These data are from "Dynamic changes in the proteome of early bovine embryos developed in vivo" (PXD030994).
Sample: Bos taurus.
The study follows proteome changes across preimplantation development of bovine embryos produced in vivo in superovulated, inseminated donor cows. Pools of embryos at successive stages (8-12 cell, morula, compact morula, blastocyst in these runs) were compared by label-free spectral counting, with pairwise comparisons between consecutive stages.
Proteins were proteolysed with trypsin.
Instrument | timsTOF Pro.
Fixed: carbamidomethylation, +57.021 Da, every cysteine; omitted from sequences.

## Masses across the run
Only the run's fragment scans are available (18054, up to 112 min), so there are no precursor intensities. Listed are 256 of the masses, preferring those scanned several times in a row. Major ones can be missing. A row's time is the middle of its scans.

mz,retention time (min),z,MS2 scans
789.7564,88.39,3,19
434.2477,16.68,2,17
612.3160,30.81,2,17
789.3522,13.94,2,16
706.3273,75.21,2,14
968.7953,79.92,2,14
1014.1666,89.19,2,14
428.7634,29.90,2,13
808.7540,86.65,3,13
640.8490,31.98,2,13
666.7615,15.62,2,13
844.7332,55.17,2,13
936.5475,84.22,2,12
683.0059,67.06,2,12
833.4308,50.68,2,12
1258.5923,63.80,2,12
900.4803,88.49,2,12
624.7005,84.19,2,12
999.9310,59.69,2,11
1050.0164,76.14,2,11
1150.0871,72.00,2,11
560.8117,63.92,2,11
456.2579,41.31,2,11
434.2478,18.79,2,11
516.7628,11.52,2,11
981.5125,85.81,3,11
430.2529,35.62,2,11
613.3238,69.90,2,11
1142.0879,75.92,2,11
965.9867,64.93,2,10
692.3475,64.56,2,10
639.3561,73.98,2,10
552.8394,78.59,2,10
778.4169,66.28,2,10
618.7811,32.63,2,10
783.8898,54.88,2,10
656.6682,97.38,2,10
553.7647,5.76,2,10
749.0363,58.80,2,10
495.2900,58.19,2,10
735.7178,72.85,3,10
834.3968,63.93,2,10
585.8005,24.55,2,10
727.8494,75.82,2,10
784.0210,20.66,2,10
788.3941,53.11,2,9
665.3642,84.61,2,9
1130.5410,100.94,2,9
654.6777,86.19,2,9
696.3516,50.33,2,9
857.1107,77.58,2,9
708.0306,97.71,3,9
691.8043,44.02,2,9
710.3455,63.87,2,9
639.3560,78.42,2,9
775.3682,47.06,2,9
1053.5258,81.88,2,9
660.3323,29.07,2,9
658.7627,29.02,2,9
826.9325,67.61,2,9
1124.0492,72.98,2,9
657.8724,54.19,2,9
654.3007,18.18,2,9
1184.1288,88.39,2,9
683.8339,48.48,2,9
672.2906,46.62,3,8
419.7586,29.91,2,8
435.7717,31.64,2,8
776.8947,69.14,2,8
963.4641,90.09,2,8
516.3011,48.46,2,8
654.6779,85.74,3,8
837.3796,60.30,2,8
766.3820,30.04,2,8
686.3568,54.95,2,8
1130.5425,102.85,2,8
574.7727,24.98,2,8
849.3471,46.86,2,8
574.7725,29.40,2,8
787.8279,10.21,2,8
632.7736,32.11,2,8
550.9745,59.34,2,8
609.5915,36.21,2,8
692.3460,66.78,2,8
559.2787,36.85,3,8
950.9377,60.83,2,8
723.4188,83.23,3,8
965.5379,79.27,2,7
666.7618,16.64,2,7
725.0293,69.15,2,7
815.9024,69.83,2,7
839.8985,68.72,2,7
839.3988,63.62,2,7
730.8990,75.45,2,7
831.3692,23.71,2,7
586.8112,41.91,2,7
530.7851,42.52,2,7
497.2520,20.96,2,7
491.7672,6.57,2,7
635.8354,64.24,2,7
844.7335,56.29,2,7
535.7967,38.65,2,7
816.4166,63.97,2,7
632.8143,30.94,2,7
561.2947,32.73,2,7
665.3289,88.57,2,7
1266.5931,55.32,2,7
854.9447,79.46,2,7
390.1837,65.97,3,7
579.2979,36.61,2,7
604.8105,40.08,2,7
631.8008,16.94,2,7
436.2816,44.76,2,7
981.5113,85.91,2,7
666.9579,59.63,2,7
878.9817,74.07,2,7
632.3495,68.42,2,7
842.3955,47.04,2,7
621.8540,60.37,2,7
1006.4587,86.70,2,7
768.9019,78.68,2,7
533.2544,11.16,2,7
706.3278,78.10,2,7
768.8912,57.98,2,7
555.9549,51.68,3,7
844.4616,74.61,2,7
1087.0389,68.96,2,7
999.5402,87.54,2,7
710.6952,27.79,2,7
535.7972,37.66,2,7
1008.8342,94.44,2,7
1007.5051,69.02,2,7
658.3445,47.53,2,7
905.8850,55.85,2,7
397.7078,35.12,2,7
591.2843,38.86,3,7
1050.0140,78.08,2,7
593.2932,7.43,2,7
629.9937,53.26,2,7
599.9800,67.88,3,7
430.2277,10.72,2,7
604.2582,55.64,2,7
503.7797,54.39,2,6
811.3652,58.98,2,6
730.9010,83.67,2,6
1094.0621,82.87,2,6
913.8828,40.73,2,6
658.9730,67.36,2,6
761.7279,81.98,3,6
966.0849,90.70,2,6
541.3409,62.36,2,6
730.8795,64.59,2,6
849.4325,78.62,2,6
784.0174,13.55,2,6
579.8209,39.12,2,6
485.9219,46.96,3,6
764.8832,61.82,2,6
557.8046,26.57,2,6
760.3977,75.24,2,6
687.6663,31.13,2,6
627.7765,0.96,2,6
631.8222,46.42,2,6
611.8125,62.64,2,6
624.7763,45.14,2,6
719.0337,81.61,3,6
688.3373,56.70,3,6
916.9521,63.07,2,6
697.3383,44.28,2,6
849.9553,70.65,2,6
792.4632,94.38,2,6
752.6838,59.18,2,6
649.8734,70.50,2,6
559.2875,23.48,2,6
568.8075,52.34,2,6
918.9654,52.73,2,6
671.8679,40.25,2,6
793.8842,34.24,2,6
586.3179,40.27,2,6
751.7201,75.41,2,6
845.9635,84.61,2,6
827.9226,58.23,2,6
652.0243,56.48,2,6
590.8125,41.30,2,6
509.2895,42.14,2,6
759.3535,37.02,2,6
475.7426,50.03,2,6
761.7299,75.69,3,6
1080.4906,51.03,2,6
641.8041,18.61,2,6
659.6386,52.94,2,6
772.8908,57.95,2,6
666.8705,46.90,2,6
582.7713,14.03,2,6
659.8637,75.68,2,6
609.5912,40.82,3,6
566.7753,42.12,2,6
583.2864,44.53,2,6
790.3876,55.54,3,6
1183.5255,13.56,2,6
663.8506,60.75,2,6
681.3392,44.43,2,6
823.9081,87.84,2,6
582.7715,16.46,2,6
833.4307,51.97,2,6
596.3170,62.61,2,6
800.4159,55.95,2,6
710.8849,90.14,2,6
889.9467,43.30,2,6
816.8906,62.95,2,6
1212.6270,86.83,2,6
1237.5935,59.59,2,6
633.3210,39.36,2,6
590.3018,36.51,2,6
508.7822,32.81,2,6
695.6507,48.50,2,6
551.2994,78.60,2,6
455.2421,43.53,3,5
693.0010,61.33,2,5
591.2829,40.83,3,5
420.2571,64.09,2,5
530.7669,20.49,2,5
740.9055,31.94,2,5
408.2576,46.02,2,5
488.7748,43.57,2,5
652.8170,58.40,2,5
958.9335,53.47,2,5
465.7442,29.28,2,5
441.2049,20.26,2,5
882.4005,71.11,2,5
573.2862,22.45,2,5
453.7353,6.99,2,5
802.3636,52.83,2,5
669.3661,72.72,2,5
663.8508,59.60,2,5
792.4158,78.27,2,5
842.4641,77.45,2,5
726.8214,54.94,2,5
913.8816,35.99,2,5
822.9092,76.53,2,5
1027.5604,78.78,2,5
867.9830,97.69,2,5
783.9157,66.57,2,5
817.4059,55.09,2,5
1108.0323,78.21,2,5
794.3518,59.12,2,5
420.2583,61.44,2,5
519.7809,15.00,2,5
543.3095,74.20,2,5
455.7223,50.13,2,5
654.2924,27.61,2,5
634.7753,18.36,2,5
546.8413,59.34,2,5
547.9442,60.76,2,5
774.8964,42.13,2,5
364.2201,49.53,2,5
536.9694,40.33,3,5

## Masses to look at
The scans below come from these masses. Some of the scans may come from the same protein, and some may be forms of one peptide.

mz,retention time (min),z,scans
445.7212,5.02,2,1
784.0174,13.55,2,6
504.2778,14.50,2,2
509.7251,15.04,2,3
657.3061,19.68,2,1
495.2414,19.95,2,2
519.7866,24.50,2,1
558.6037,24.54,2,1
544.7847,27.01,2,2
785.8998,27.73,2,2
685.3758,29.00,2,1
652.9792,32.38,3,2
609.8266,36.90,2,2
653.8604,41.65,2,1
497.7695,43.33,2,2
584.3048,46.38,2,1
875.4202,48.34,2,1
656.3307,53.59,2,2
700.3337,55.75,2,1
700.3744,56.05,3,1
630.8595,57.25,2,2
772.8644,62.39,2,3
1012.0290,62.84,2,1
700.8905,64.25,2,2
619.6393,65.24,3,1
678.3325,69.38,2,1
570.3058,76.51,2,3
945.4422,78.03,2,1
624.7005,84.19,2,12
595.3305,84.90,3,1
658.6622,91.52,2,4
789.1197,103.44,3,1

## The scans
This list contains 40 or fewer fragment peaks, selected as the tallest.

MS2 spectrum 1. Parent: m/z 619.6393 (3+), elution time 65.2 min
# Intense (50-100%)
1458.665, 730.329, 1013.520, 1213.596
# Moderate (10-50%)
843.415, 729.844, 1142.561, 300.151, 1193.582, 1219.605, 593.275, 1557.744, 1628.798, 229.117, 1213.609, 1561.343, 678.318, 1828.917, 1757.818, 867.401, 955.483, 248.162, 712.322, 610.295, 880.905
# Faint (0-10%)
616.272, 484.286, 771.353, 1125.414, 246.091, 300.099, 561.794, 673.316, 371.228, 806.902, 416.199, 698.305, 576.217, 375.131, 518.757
Explained peaks:
- b2, 229.117
- internal NM, 246.091
- y2, 248.162
- b3, 300.151
- y5, 593.275
- b7-NH3, 698.305
- y6-H2O, 712.322
- y13++, 729.844
- y6, 730.329
- y7, 843.415
- y9, 1013.520
- y10, 1142.561
- y11, 1213.609
- y13, 1458.665
- y14, 1557.744
- y15, 1628.798
- y16, 1757.818
Leading candidate: VEAVNMAEGIIHDTETK
ID confidence: high
Protein: Stress-70 protein, mitochondrial (HSPA9, Q3ZCH0)

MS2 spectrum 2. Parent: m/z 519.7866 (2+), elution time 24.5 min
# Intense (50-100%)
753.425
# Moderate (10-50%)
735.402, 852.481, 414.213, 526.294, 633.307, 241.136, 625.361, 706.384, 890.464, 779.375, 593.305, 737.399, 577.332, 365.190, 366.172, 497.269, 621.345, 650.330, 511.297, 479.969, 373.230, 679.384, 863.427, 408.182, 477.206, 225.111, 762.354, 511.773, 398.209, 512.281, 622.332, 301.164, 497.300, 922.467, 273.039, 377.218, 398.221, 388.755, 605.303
Explained peaks:
- internal QVH, 365.190
- internal VHE, 366.172
- y6++, 377.218
- b3, 414.213
- y4, 526.294
- y5, 625.361
- b5-NH3, 633.307
- b5, 650.330
- y6-H2O, 735.402
- y6, 753.425
- b6-NH3, 762.354
- b6, 779.375
- y7, 852.481
Leading candidate: WVQVHELK
ID confidence: high
Protein: Actin-related protein 2/3 complex subunit 1B (ARPC1B, Q58CQ2)

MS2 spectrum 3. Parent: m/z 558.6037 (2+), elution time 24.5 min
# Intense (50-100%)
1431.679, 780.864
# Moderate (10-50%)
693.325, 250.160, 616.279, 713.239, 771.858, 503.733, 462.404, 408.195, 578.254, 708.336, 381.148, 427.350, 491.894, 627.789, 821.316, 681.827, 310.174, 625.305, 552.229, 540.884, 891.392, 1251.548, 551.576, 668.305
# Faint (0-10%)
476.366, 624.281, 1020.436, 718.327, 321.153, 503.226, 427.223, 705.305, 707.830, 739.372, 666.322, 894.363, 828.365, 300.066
Explained peaks: -
Leading candidate: unidentified

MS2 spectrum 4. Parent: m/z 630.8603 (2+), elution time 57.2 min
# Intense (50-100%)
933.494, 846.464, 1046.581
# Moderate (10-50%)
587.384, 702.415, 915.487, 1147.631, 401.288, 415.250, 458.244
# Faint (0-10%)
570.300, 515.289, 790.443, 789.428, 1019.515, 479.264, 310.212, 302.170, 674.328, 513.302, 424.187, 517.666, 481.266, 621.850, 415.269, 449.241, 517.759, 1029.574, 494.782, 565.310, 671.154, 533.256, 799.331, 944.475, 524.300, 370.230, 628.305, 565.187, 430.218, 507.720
Explained peaks:
- internal TLS, 302.170
- b3-H2O, 310.212
- y3, 401.288
- b4, 415.250
- y9-H2O++, 458.244
- y10-NH3++, 515.289
- y11-H2O++, 565.310
- y5, 587.384
- p-H2O++, 621.850
- b7, 674.328
- y6, 702.415
- y8, 846.464
- y9-H2O, 915.487
- y9, 933.494
- y10-NH3, 1029.574
- y10, 1046.581
- y11, 1147.631
Leading candidate: LTLSGSDSVILR
ID confidence: high
Protein: Serine incorporator 3 (SERINC3, A4FUZ5)

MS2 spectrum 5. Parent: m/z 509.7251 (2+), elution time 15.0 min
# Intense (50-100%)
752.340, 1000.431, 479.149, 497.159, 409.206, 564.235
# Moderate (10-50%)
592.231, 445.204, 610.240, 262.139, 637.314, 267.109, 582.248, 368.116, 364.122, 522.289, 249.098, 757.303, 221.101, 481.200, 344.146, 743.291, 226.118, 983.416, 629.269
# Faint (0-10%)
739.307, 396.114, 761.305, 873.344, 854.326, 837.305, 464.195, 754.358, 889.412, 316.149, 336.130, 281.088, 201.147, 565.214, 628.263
Explained peaks:
- b2-H2O, 249.098
- y2, 262.139
- b2, 267.109
- internal DDI, 344.146
- b3-H2O, 364.122
- internal HDD, 368.116
- y3, 409.206
- y7++, 445.204
- b4-H2O, 479.149
- internal HDDI, 481.200
- b4, 497.159
- y4, 522.289
- a5, 582.248
- b5-H2O, 592.231
- b5, 610.240
- y5, 637.314
- b6-H2O, 739.307
- y6, 752.340
- b6, 757.303
- b7-H2O, 854.326
- y7, 889.412
Leading candidate: EHDDIFDK
ID confidence: high
Protein: Dynamin-like GTPase OPA1, mitochondrial (OPA1, A0A3Q1LJL3)

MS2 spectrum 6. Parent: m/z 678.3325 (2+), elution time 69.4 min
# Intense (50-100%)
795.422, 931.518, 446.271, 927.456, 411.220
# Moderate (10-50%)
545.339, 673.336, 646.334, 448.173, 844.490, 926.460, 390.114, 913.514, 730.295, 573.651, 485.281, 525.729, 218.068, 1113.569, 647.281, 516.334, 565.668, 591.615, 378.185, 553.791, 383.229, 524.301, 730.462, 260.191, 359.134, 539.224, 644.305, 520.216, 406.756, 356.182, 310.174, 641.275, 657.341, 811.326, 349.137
Explained peaks:
- y2, 260.191
- y3, 446.271
- y4, 545.339
- p-CH4SO++, 646.334
- b7, 811.326
- y7, 844.490
- y8-H2O, 913.514
- y8, 931.518
Leading candidate: M[+15.9949]NYSDAIVWLK
ID confidence: fairly high
Protein: Asparagine--tRNA ligase, cytoplasmic (NARS, Q2KJG3)

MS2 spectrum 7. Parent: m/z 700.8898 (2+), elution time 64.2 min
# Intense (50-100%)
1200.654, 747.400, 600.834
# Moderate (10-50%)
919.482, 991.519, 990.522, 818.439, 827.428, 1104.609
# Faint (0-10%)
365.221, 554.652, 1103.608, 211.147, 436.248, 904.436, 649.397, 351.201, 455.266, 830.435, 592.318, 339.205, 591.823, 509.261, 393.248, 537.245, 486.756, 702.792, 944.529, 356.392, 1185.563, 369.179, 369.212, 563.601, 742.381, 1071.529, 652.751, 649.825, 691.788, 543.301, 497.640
Explained peaks:
- internal TAPV, 369.212
- b4-H2O, 393.248
- y9-H2O++, 486.756
- y10-H2O++, 543.301
- y11-H2O++, 591.823
- y11-NH3++, 592.318
- y11++, 600.834
- y6, 747.400
- y7, 818.439
- y8, 919.482
- y9, 990.522
- y10, 1103.608
- y11, 1200.654
Leading candidate: SIPLATAPVFEQK
ID confidence: high
Protein: Coatomer subunit gamma-2 (COPG2, A2VE21)

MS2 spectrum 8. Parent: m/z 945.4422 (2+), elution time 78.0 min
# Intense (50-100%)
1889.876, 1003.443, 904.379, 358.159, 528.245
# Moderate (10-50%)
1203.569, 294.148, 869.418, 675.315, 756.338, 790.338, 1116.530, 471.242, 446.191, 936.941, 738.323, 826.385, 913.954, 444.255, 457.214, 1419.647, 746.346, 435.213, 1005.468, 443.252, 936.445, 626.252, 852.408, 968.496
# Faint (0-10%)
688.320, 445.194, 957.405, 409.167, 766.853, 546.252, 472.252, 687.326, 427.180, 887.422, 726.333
Explained peaks:
- y2, 294.148
- b3, 358.159
- y3, 457.214
- b4, 471.242
- y4, 528.245
- y5, 675.315
- b6, 687.326
- b7-H2O, 756.338
- y13++, 766.853
- y6, 790.338
- b8-H2O, 869.418
- b8, 887.422
- y7, 904.379
- p-H2O++, 936.445
- p-NH3++, 936.941
- b9-H2O, 968.496
- y8, 1003.443
- y9, 1116.530
- y10, 1203.569
- y12, 1419.647
- p, 1889.876
Leading candidate: LEDLSESIVNDFAYM[+15.9949]K
ID confidence: high
Protein: Transmembrane emp24 domain-containing protein 10 (TMED10, Q5E971)

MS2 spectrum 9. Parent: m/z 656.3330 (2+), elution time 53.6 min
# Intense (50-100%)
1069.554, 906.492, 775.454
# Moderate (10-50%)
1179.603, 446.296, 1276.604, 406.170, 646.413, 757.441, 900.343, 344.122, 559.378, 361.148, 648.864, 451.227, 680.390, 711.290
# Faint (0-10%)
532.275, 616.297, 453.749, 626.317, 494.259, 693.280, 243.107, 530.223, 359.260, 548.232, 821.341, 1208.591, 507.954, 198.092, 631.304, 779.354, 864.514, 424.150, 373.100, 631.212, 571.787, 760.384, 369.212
Explained peaks:
- b2, 243.107
- y3, 359.260
- b3, 406.170
- internal YME, 424.150
- y4, 446.296
- y8++, 453.749
- y5, 559.378
- y6, 646.413
- y7-H2O, 757.441
- y7, 775.454
- y8, 906.492
- y9, 1069.554
- y10-H2O, 1179.603
Leading candidate: NQYMESISLVK
ID confidence: high
Protein: Sialidase-1 (NEU1, A6BMK7)

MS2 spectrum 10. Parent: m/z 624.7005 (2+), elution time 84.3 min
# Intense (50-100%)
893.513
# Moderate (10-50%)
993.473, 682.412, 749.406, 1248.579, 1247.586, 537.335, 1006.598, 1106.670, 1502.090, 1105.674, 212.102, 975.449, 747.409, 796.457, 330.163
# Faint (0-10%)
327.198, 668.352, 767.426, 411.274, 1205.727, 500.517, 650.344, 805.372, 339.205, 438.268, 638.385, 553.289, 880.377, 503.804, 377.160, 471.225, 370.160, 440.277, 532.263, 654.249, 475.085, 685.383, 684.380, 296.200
Explained peaks: -
Leading candidate: unassigned

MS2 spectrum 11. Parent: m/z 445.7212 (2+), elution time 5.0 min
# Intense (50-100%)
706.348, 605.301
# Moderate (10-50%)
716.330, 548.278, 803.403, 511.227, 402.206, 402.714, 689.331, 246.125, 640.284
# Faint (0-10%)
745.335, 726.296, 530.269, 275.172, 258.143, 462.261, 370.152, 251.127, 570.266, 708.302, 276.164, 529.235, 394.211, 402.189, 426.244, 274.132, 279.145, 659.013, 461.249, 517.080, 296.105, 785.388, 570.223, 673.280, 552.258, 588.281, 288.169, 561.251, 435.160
Explained peaks:
- a3, 258.143
- y2, 275.172
- y7++, 402.206
- y3, 461.249
- y4-H2O, 530.269
- y4, 548.278
- y5-NH3, 588.281
- y5, 605.301
- y6-NH3, 689.331
- y6, 706.348
- y7-H2O, 785.388
- y7, 803.403
Leading candidate: SPTGSWQK
ID confidence: high
Protein: Prostaglandin F2 receptor negative regulator (PTGFRN, F1MT41)

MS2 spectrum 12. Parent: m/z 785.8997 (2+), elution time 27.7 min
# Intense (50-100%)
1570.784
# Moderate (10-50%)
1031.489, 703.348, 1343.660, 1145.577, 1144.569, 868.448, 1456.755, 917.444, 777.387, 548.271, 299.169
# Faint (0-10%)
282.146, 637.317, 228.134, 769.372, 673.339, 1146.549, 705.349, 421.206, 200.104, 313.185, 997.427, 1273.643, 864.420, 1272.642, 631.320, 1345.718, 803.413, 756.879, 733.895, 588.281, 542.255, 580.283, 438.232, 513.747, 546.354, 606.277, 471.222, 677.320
Explained peaks:
- internal AQ, 200.104
- b2, 228.134
- b3-NH3, 282.146
- b3, 299.169
- internal LAQ, 313.185
- y3-NH3, 421.206
- y3, 438.232
- b11++, 631.320
- y5, 703.348
- b7, 769.372
- p-NH3++, 777.387
- b8, 868.448
- y7, 917.444
- y8, 1031.489
- y9, 1144.569
- y9 iso1, 1145.577
- y10, 1272.642
- y10 iso1, 1273.643
- y11, 1343.660
- y12, 1456.755
- p, 1570.784
Leading candidate: NLAQLNDVHQQYK
ID confidence: high
Protein: Coiled-coil domain containing 134 (CCDC134, E1BFW1)

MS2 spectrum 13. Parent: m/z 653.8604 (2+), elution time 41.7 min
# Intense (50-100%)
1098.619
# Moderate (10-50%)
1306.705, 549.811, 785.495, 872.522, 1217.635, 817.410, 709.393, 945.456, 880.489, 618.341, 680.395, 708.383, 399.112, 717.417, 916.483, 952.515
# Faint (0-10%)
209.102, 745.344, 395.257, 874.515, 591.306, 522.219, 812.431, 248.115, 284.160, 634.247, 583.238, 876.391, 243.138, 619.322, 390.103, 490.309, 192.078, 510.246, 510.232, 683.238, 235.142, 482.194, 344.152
Explained peaks:
- b2, 209.102
- internal SPV, 284.160
- y10++, 549.811
- y11++, 618.341
- y7, 785.495
- b8, 817.410
- y8, 872.522
- b9, 916.483
- y10, 1098.619
- p, 1306.705
Leading candidate: AHPESPVVVLMK
ID confidence: high
Protein: Lactosylceramide 4-alpha-galactosyltransferase (A4GALT, A0AAA9TPT9)

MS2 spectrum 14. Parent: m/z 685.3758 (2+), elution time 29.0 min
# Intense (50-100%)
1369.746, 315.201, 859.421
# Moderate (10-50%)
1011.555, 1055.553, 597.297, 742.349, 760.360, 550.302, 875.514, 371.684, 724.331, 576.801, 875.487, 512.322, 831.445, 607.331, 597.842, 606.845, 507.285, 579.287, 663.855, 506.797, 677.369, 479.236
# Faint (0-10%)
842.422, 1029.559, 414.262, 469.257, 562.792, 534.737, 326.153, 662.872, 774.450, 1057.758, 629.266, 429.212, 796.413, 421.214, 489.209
Explained peaks:
- y3, 315.201
- b7-H2O++, 371.684
- b8-H2O++, 421.214
- internal SHTY, 489.209
- b11++, 576.801
- b6-H2O, 579.287
- b6, 597.297
- b7-H2O, 742.349
- b7, 760.360
- b8, 859.421
- y9, 1011.555
- b10, 1055.553
- p, 1369.746
Leading candidate: GTISHTYVPVPAK
ID confidence: high
Protein: CMP-N-acetylneuraminate-beta-galactosamide-alpha-2,3-sialyltransferase 1 (ST3GAL1, A0AAF6DLT4)

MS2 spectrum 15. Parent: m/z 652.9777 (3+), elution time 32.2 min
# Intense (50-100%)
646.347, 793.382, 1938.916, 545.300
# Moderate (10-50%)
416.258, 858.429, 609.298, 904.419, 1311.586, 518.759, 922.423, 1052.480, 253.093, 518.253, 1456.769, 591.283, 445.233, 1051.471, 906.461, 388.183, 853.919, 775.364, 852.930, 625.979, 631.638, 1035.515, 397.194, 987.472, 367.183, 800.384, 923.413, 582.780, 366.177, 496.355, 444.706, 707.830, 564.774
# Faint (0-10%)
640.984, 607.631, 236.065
Explained peaks:
- b2, 253.093
- b3, 366.177
- b7-H2O++, 388.183
- b7++, 397.194
- y4, 416.258
- b8-NH3++, 445.233
- b9++, 518.253
- b9++ iso1, 518.759
- y5, 545.300
- b10++, 582.780
- b5-H2O, 591.283
- b5, 609.298
- y6, 646.347
- b7-H2O, 775.364
- b7, 793.382
- y15++, 852.930
- y8-CH4SO, 858.429
- y8-H2O, 904.419
- b8, 906.461
- y8, 922.423
- y9-CH4SO, 987.472
- b9, 1035.515
- y9, 1051.471
- b11, 1311.586
Leading candidate: DHIKDPSLEEM[+15.9949]TEAAVR
ID confidence: high
Protein: alkaline phosphatase (LOC516378, E1BJE3)

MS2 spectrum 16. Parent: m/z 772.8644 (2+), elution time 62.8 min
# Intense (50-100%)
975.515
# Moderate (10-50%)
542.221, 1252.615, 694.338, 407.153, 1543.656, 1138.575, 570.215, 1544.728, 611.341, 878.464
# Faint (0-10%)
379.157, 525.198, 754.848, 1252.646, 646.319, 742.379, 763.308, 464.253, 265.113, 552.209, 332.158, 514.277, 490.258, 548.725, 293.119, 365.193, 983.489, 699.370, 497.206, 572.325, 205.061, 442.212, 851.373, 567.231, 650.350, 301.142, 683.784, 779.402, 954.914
Explained peaks:
- a2, 265.113
- internal YPA, 332.158
- a4, 379.157
- b4, 407.153
- y4, 464.253
- a5, 542.221
- b5-H2O, 552.209
- b5, 570.215
- internal PALTEV, 611.341
- y6, 694.338
- y8, 878.464
- y9, 975.515
- y10, 1138.575
- y12, 1252.615
- p, 1544.728
Leading candidate: YEGGYPALTEVMSK
ID confidence: high
Protein: Glioblastoma amplified sequence (NIPSNAP2, Q3SWX4)

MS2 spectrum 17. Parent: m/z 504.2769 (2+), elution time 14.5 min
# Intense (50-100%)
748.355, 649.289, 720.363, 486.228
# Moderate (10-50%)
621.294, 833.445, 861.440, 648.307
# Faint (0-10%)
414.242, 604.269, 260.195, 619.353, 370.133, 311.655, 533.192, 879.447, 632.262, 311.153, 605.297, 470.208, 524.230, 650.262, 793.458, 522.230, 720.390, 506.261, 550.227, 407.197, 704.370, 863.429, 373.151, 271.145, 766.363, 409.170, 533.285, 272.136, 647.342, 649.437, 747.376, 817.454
Explained peaks:
- y2, 260.195
- b4, 486.228
- a5, 621.294
- b5-NH3, 632.262
- b5, 649.289
- a6, 720.363
- b6, 748.355
- y6, 793.458
- a7, 833.445
- b7, 861.440
Leading candidate: VDRDYVLK
ID confidence: high
Protein: Protein HTATIP2 (HTATIP2, A0AAA9SZM8)

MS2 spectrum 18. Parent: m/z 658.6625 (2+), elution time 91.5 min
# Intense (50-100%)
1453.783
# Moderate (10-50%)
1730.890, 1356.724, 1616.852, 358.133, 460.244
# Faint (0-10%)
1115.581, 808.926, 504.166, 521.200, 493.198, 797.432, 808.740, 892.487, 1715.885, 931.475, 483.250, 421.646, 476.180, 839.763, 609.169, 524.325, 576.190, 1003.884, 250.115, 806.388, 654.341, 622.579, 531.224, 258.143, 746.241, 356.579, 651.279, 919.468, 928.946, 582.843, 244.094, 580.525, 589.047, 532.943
Explained peaks: -
Leading candidate: unknown
A peptide near this m/z would explain some peaks: DQNYPGAIAIHHPNVAEK, charge 3, m/z 658.66; its peaks: b2 244.094, b3 358.133, b4 521.200, y8 931.475, y14 1453.783, y15 1616.852, y16 1730.890

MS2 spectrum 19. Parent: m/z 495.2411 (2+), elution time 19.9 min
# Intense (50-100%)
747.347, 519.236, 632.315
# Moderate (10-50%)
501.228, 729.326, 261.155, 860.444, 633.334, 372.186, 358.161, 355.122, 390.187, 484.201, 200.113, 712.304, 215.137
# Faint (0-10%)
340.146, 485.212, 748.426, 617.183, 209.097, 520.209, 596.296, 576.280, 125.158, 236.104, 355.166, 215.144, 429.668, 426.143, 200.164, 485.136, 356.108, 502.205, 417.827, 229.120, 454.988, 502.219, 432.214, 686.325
Explained peaks:
- a2, 215.137
- y2, 261.155
- b3-H2O, 340.146
- b3, 358.161
- y3-H2O, 372.186
- y4-H2O, 501.228
- y4-NH3, 502.219
- y4, 519.236
- y5, 632.315
- b6, 729.326
- y6, 747.347
- y7, 860.444
Leading candidate: ELDLEENK
ID confidence: high
Protein: Leucine-rich repeat protein SHOC-2 (SHOC2, A6QLV3)

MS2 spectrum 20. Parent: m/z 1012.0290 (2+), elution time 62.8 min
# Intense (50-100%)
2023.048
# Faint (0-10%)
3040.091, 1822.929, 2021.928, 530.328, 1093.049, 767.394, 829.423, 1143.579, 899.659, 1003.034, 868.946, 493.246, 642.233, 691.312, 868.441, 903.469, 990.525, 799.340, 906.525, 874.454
Explained peaks:
- y5, 530.328
- b7, 767.394
- y16-H2O++, 874.454
- y17-NH3++, 903.469
- p-H2O++, 1003.034
- y11, 1143.579
- y17, 1822.929
- p, 2023.048
Leading candidate: TVGPHQFLGDQEAIQAAIK
ID confidence: low
Protein: Bisphosphoglycerate mutase (BPGM, Q3T014), if the peptide is right

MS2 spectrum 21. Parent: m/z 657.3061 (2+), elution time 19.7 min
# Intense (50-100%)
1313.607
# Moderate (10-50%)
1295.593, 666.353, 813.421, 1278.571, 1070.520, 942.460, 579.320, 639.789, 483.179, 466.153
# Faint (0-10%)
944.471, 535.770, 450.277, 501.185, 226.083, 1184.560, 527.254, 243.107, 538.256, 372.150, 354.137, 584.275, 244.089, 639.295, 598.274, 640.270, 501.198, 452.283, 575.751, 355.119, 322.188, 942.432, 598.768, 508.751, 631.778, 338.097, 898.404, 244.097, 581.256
Explained peaks:
- b2-H2O, 226.083
- internal NQ, 243.107
- b2, 244.089
- b3-H2O, 354.137
- b3-NH3, 355.119
- b3, 372.150
- y3, 450.277
- b4-H2O, 483.179
- b4, 501.198
- y8-NH3++, 527.254
- y8++, 535.770
- b9-NH3++, 575.751
- y4, 579.320
- y9-NH3++, 584.275
- y5, 666.353
- y6, 813.421
- y7, 942.460
- y8, 1070.520
- y9, 1184.560
- p, 1313.607
Leading candidate: ENQEFSEFRK
ID confidence: high
Protein: Glioblastoma amplified sequence (NIPSNAP2, Q3SWX4)

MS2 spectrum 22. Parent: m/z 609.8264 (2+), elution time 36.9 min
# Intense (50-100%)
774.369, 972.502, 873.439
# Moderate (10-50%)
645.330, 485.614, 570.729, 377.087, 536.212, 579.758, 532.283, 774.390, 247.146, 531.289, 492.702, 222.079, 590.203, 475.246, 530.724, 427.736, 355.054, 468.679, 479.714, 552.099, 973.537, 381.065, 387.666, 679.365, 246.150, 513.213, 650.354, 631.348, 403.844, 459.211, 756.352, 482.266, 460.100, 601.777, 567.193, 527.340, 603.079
Explained peaks:
- b2, 247.146
- y5, 531.289
- y6, 645.330
- y7-H2O, 756.352
- y7, 774.369
- y8, 873.439
- y9, 972.502
Leading candidate: FVVVENGEVAR
ID confidence: high
Protein: Starch-binding domain-containing protein 1 (STBD1, E1BAJ4)

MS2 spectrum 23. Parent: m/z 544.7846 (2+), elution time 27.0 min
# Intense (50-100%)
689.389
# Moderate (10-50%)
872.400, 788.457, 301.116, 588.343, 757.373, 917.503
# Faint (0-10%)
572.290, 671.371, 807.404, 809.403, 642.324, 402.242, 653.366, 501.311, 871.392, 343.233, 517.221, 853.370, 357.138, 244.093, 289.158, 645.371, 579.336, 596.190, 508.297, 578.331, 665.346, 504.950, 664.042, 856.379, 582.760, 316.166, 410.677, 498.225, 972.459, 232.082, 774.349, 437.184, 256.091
Explained peaks:
- internal NE, 244.093
- y2, 289.158
- b3, 301.116
- y3, 402.242
- y4, 501.311
- y5, 588.343
- y6-H2O, 671.371
- y6, 689.389
- y7, 788.457
- y8, 917.503
Leading candidate: GNEVTSVINR
ID confidence: high
Protein: a variant or close relative of alkaline phosphatase (LOC516378, E1BJE3)

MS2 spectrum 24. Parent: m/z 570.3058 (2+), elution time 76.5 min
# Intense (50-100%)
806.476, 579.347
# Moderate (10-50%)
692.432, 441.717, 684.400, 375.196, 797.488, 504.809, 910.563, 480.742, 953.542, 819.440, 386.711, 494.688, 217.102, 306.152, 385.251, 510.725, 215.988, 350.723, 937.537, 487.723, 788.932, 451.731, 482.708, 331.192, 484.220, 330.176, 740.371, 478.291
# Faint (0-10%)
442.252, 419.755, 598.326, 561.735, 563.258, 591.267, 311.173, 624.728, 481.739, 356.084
Explained peaks:
- y5, 579.347
- y6, 692.432
- y7, 806.476
- y8, 953.542
Leading candidate: DAFNIFLTAK
ID confidence: fairly high
Protein: Leucine-rich PPR motif-containing protein, mitochondrial (LRPPRC, A0AAA9SR44)

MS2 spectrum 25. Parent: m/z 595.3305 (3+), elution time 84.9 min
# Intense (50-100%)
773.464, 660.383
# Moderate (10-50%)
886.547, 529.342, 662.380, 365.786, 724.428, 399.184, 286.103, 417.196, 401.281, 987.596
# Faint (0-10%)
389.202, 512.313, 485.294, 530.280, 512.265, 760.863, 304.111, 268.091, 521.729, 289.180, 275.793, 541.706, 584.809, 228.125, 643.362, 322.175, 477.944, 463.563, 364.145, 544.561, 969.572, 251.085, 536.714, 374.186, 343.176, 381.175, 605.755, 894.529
Explained peaks: -
Leading candidate: no confident match

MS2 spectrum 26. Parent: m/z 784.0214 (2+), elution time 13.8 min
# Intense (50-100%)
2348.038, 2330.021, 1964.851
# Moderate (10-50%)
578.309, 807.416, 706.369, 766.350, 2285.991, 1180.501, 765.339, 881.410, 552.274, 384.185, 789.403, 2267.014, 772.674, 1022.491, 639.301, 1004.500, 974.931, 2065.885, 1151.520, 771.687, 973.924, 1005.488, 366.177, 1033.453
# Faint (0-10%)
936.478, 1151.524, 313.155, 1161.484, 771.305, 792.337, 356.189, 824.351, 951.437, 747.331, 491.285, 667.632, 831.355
Explained peaks: -
Leading candidate: unknown

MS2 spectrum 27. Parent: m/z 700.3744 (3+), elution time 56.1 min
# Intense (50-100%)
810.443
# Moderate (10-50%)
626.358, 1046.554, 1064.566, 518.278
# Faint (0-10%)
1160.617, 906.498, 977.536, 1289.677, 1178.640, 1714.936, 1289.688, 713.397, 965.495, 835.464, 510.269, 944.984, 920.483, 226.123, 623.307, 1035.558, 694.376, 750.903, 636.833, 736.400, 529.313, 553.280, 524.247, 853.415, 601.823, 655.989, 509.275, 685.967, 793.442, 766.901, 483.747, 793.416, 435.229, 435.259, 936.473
Explained peaks:
- y10-H2O++, 509.275
- y10++, 518.278
- y5, 529.313
- y11-NH3++, 553.280
- y6, 626.358
- b13-NH3++, 636.833
- p-H2O+++, 694.376
- y7, 713.397
- b7, 736.400
- y15++, 750.903
- y8-NH3, 793.416
- y8, 810.443
- b8, 835.464
- b9, 906.498
- y9-H2O, 920.483
- b10, 977.536
- y10, 1035.558
- b11-H2O, 1046.554
- b11, 1064.566
- b13, 1289.688
Leading candidate: VLSDALHVAASPQPSPGPSLR
ID confidence: high
Protein: Prostaglandin F2 receptor negative regulator (PTGFRN, F1MT41)

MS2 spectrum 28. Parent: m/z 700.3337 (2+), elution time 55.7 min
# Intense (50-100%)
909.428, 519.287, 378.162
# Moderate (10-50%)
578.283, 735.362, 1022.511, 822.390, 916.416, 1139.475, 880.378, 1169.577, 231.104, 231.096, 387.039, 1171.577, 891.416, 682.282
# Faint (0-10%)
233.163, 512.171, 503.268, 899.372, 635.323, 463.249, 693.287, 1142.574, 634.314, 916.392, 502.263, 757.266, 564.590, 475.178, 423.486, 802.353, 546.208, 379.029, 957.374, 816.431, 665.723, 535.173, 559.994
Explained peaks:
- b2, 231.096
- b3, 378.162
- y4-NH3, 502.263
- y4, 519.287
- b5, 578.283
- y5, 634.314
- y6, 735.362
- y7, 822.390
- y8-H2O, 891.416
- y8, 909.428
- y9, 1022.511
- y10, 1169.577
Leading candidate: TEFISSTDPFQK
ID confidence: high
Protein: Coiled-coil domain containing 134 (CCDC134, E1BFW1)

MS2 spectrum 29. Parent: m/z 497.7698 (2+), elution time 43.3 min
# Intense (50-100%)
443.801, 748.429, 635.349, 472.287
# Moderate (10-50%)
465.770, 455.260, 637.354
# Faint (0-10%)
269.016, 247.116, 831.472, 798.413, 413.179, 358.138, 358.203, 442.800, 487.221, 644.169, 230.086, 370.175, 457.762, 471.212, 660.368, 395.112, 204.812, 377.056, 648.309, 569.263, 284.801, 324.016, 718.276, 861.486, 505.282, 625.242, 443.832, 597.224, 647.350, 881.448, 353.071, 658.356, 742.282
Explained peaks:
- y3-NH3, 358.203
- y4-NH3, 455.260
- y4, 472.287
- y5, 635.349
- y6, 748.429
- y7-CH4SO, 831.472
Leading candidate: VM[+15.9949]LYPSRI
ID confidence: fairly high
Protein: Large ribosomal subunit protein eL33 (RPL35A, Q56JY1)

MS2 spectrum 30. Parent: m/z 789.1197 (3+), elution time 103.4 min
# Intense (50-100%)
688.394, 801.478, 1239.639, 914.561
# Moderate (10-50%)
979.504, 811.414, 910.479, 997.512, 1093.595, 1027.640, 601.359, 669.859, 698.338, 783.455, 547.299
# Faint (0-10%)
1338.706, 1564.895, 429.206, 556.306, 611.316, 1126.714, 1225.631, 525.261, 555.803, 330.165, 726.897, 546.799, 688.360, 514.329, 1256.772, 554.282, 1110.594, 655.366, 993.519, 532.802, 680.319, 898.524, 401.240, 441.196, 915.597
Explained peaks:
- internal SLE, 330.165
- y7++, 401.240
- internal LSNN, 429.206
- internal PEDV, 441.196
- y9++, 514.329
- b5, 554.282
- y5, 601.359
- b7-H2O, 680.319
- y6, 688.394
- b7, 698.338
- p-NH3+++, 783.455
- y7, 801.478
- b8, 811.414
- b9, 910.479
- y8, 914.561
- b10-H2O, 979.504
- b10, 997.512
- y9, 1027.640
- b11, 1110.594
- y10, 1126.714
- b12, 1239.639
- b13, 1338.706
- b15, 1564.895
Leading candidate: IPEDVSGLVSLEVLILSNNLLK
ID confidence: high
Protein: Leucine-rich repeat protein SHOC-2 (SHOC2, A6QLV3)

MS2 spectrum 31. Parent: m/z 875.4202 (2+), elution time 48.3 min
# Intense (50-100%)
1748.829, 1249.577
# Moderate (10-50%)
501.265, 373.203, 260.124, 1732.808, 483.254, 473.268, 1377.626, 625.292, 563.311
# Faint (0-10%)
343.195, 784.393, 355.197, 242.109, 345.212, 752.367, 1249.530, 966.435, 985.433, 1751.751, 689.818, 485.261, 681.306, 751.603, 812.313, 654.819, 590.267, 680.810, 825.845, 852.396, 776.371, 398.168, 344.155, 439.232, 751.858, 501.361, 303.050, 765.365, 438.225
Explained peaks:
- b3-H2O, 242.109
- b3, 260.124
- internal TLQ, 343.195
- a4, 345.212
- b4-H2O, 355.197
- b4, 373.203
- a5, 473.268
- b5-H2O, 483.254
- b5, 501.265
- y5, 563.311
- y11++, 625.292
- y12-NH3++, 680.810
- y12-NH3++ iso1, 681.306
- y7, 765.365
- b7, 784.393
- y8, 852.396
- y9, 966.435
- y11, 1249.577
- y12, 1377.626
Leading candidate: TGTLQPWNSDSTLSSR
ID confidence: fairly high
Protein: Rac GTPase-activating protein 1 (RACGAP1, E1BJP2)

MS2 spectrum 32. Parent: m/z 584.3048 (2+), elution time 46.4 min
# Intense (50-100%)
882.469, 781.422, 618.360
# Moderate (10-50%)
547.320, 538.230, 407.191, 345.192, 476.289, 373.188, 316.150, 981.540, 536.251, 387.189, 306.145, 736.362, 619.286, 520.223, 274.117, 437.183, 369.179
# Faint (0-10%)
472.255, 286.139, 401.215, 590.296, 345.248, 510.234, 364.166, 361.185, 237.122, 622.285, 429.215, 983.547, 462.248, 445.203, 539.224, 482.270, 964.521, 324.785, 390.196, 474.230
Explained peaks:
- b3, 286.139
- internal YAA, 306.145
- internal DVT, 316.150
- y3, 345.248
- b4-H2O, 369.179
- internal AAMV, 373.188
- b4, 387.189
- internal TYAA, 407.191
- internal YAAM, 437.183
- y4, 476.289
- y9-H2O++, 482.270
- y5, 547.320
- y6, 618.360
- y7, 781.422
- y8, 882.469
- y9-NH3, 964.521
- y9, 981.540
Leading candidate: ADVTYAAMVVK
ID confidence: high
Protein: Alpha-L-iduronidase (IDUA, E1BDR2)

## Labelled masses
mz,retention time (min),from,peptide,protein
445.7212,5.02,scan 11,SPTGSWQK,PTGFRN
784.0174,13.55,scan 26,unlabelled,-
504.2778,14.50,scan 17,VDRDYVLK,HTATIP2
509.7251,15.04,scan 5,EHDDIFDK,OPA1
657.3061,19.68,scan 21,ENQEFSEFRK,NIPSNAP2
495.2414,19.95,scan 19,ELDLEENK,SHOC2
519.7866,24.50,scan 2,WVQVHELK,ARPC1B
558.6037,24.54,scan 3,unlabelled,-
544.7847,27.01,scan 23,GNEVTSVINR,a variant or close relative of alkaline phosphatase (E1BJE3)
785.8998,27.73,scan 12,NLAQLNDVHQQYK,CCDC134
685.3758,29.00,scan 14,GTISHTYVPVPAK,ST3GAL1
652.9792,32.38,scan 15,DHIKDPSLEEM[+15.9949]TEAAVR,alkaline phosphatase (E1BJE3)
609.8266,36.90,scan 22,FVVVENGEVAR,STBD1
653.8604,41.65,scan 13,AHPESPVVVLMK,A4GALT
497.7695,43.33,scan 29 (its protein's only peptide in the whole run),VM[+15.9949]LYPSRI,RPL35A (rests on one peptide)
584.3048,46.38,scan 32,ADVTYAAMVVK,IDUA
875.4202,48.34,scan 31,TGTLQPWNSDSTLSSR,RACGAP1
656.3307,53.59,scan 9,NQYMESISLVK,NEU1
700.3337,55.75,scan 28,TEFISSTDPFQK,CCDC134
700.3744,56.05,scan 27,VLSDALHVAASPQPSPGPSLR,PTGFRN
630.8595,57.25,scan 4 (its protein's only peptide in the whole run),LTLSGSDSVILR,SERINC3 (rests on one peptide)
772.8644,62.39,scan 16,YEGGYPALTEVMSK,NIPSNAP2
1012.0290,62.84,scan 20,TVGPHQFLGDQEAIQAAIK (uncertain),"BPGM, if the peptide is right"
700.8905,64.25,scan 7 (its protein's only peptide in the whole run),SIPLATAPVFEQK,COPG2 (rests on one peptide)
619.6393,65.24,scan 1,VEAVNMAEGIIHDTETK,HSPA9
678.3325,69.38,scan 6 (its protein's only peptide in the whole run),M[+15.9949]NYSDAIVWLK,NARS (rests on one peptide)
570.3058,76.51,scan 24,DAFNIFLTAK,LRPPRC
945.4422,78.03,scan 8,LEDLSESIVNDFAYM[+15.9949]K,TMED10
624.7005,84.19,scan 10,unlabelled,-
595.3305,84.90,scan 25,unlabelled,-
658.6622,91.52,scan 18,unlabelled,-
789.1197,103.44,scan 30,IPEDVSGLVSLEVLILSNNLLK,SHOC2

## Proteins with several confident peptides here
- Scans 11 and 27: 2 peptides of Prostaglandin F2 receptor negative regulator (PTGFRN, F1MT41). These scans cover residues 140-160 and 801-808 of its 879 residues.
- Scans 12 and 28: 2 peptides of Coiled-coil domain containing 134 (CCDC134, E1BFW1). These scans cover residues 52-64 and 187-198 of its 229 residues.
- Scans 15 and 23: 2 peptides of alkaline phosphatase (LOC516378, E1BJE3) or of its close relatives.
- Scans 16 and 21: 2 peptides of Glioblastoma amplified sequence (NIPSNAP2, Q3SWX4). These scans cover residues 130-143 and 146-155 of its 286 residues.
- Scans 19 and 30: 2 peptides of Leucine-rich repeat protein SHOC-2 (SHOC2, A6QLV3). These scans cover residues 417-438 and 452-459 of its 582 residues.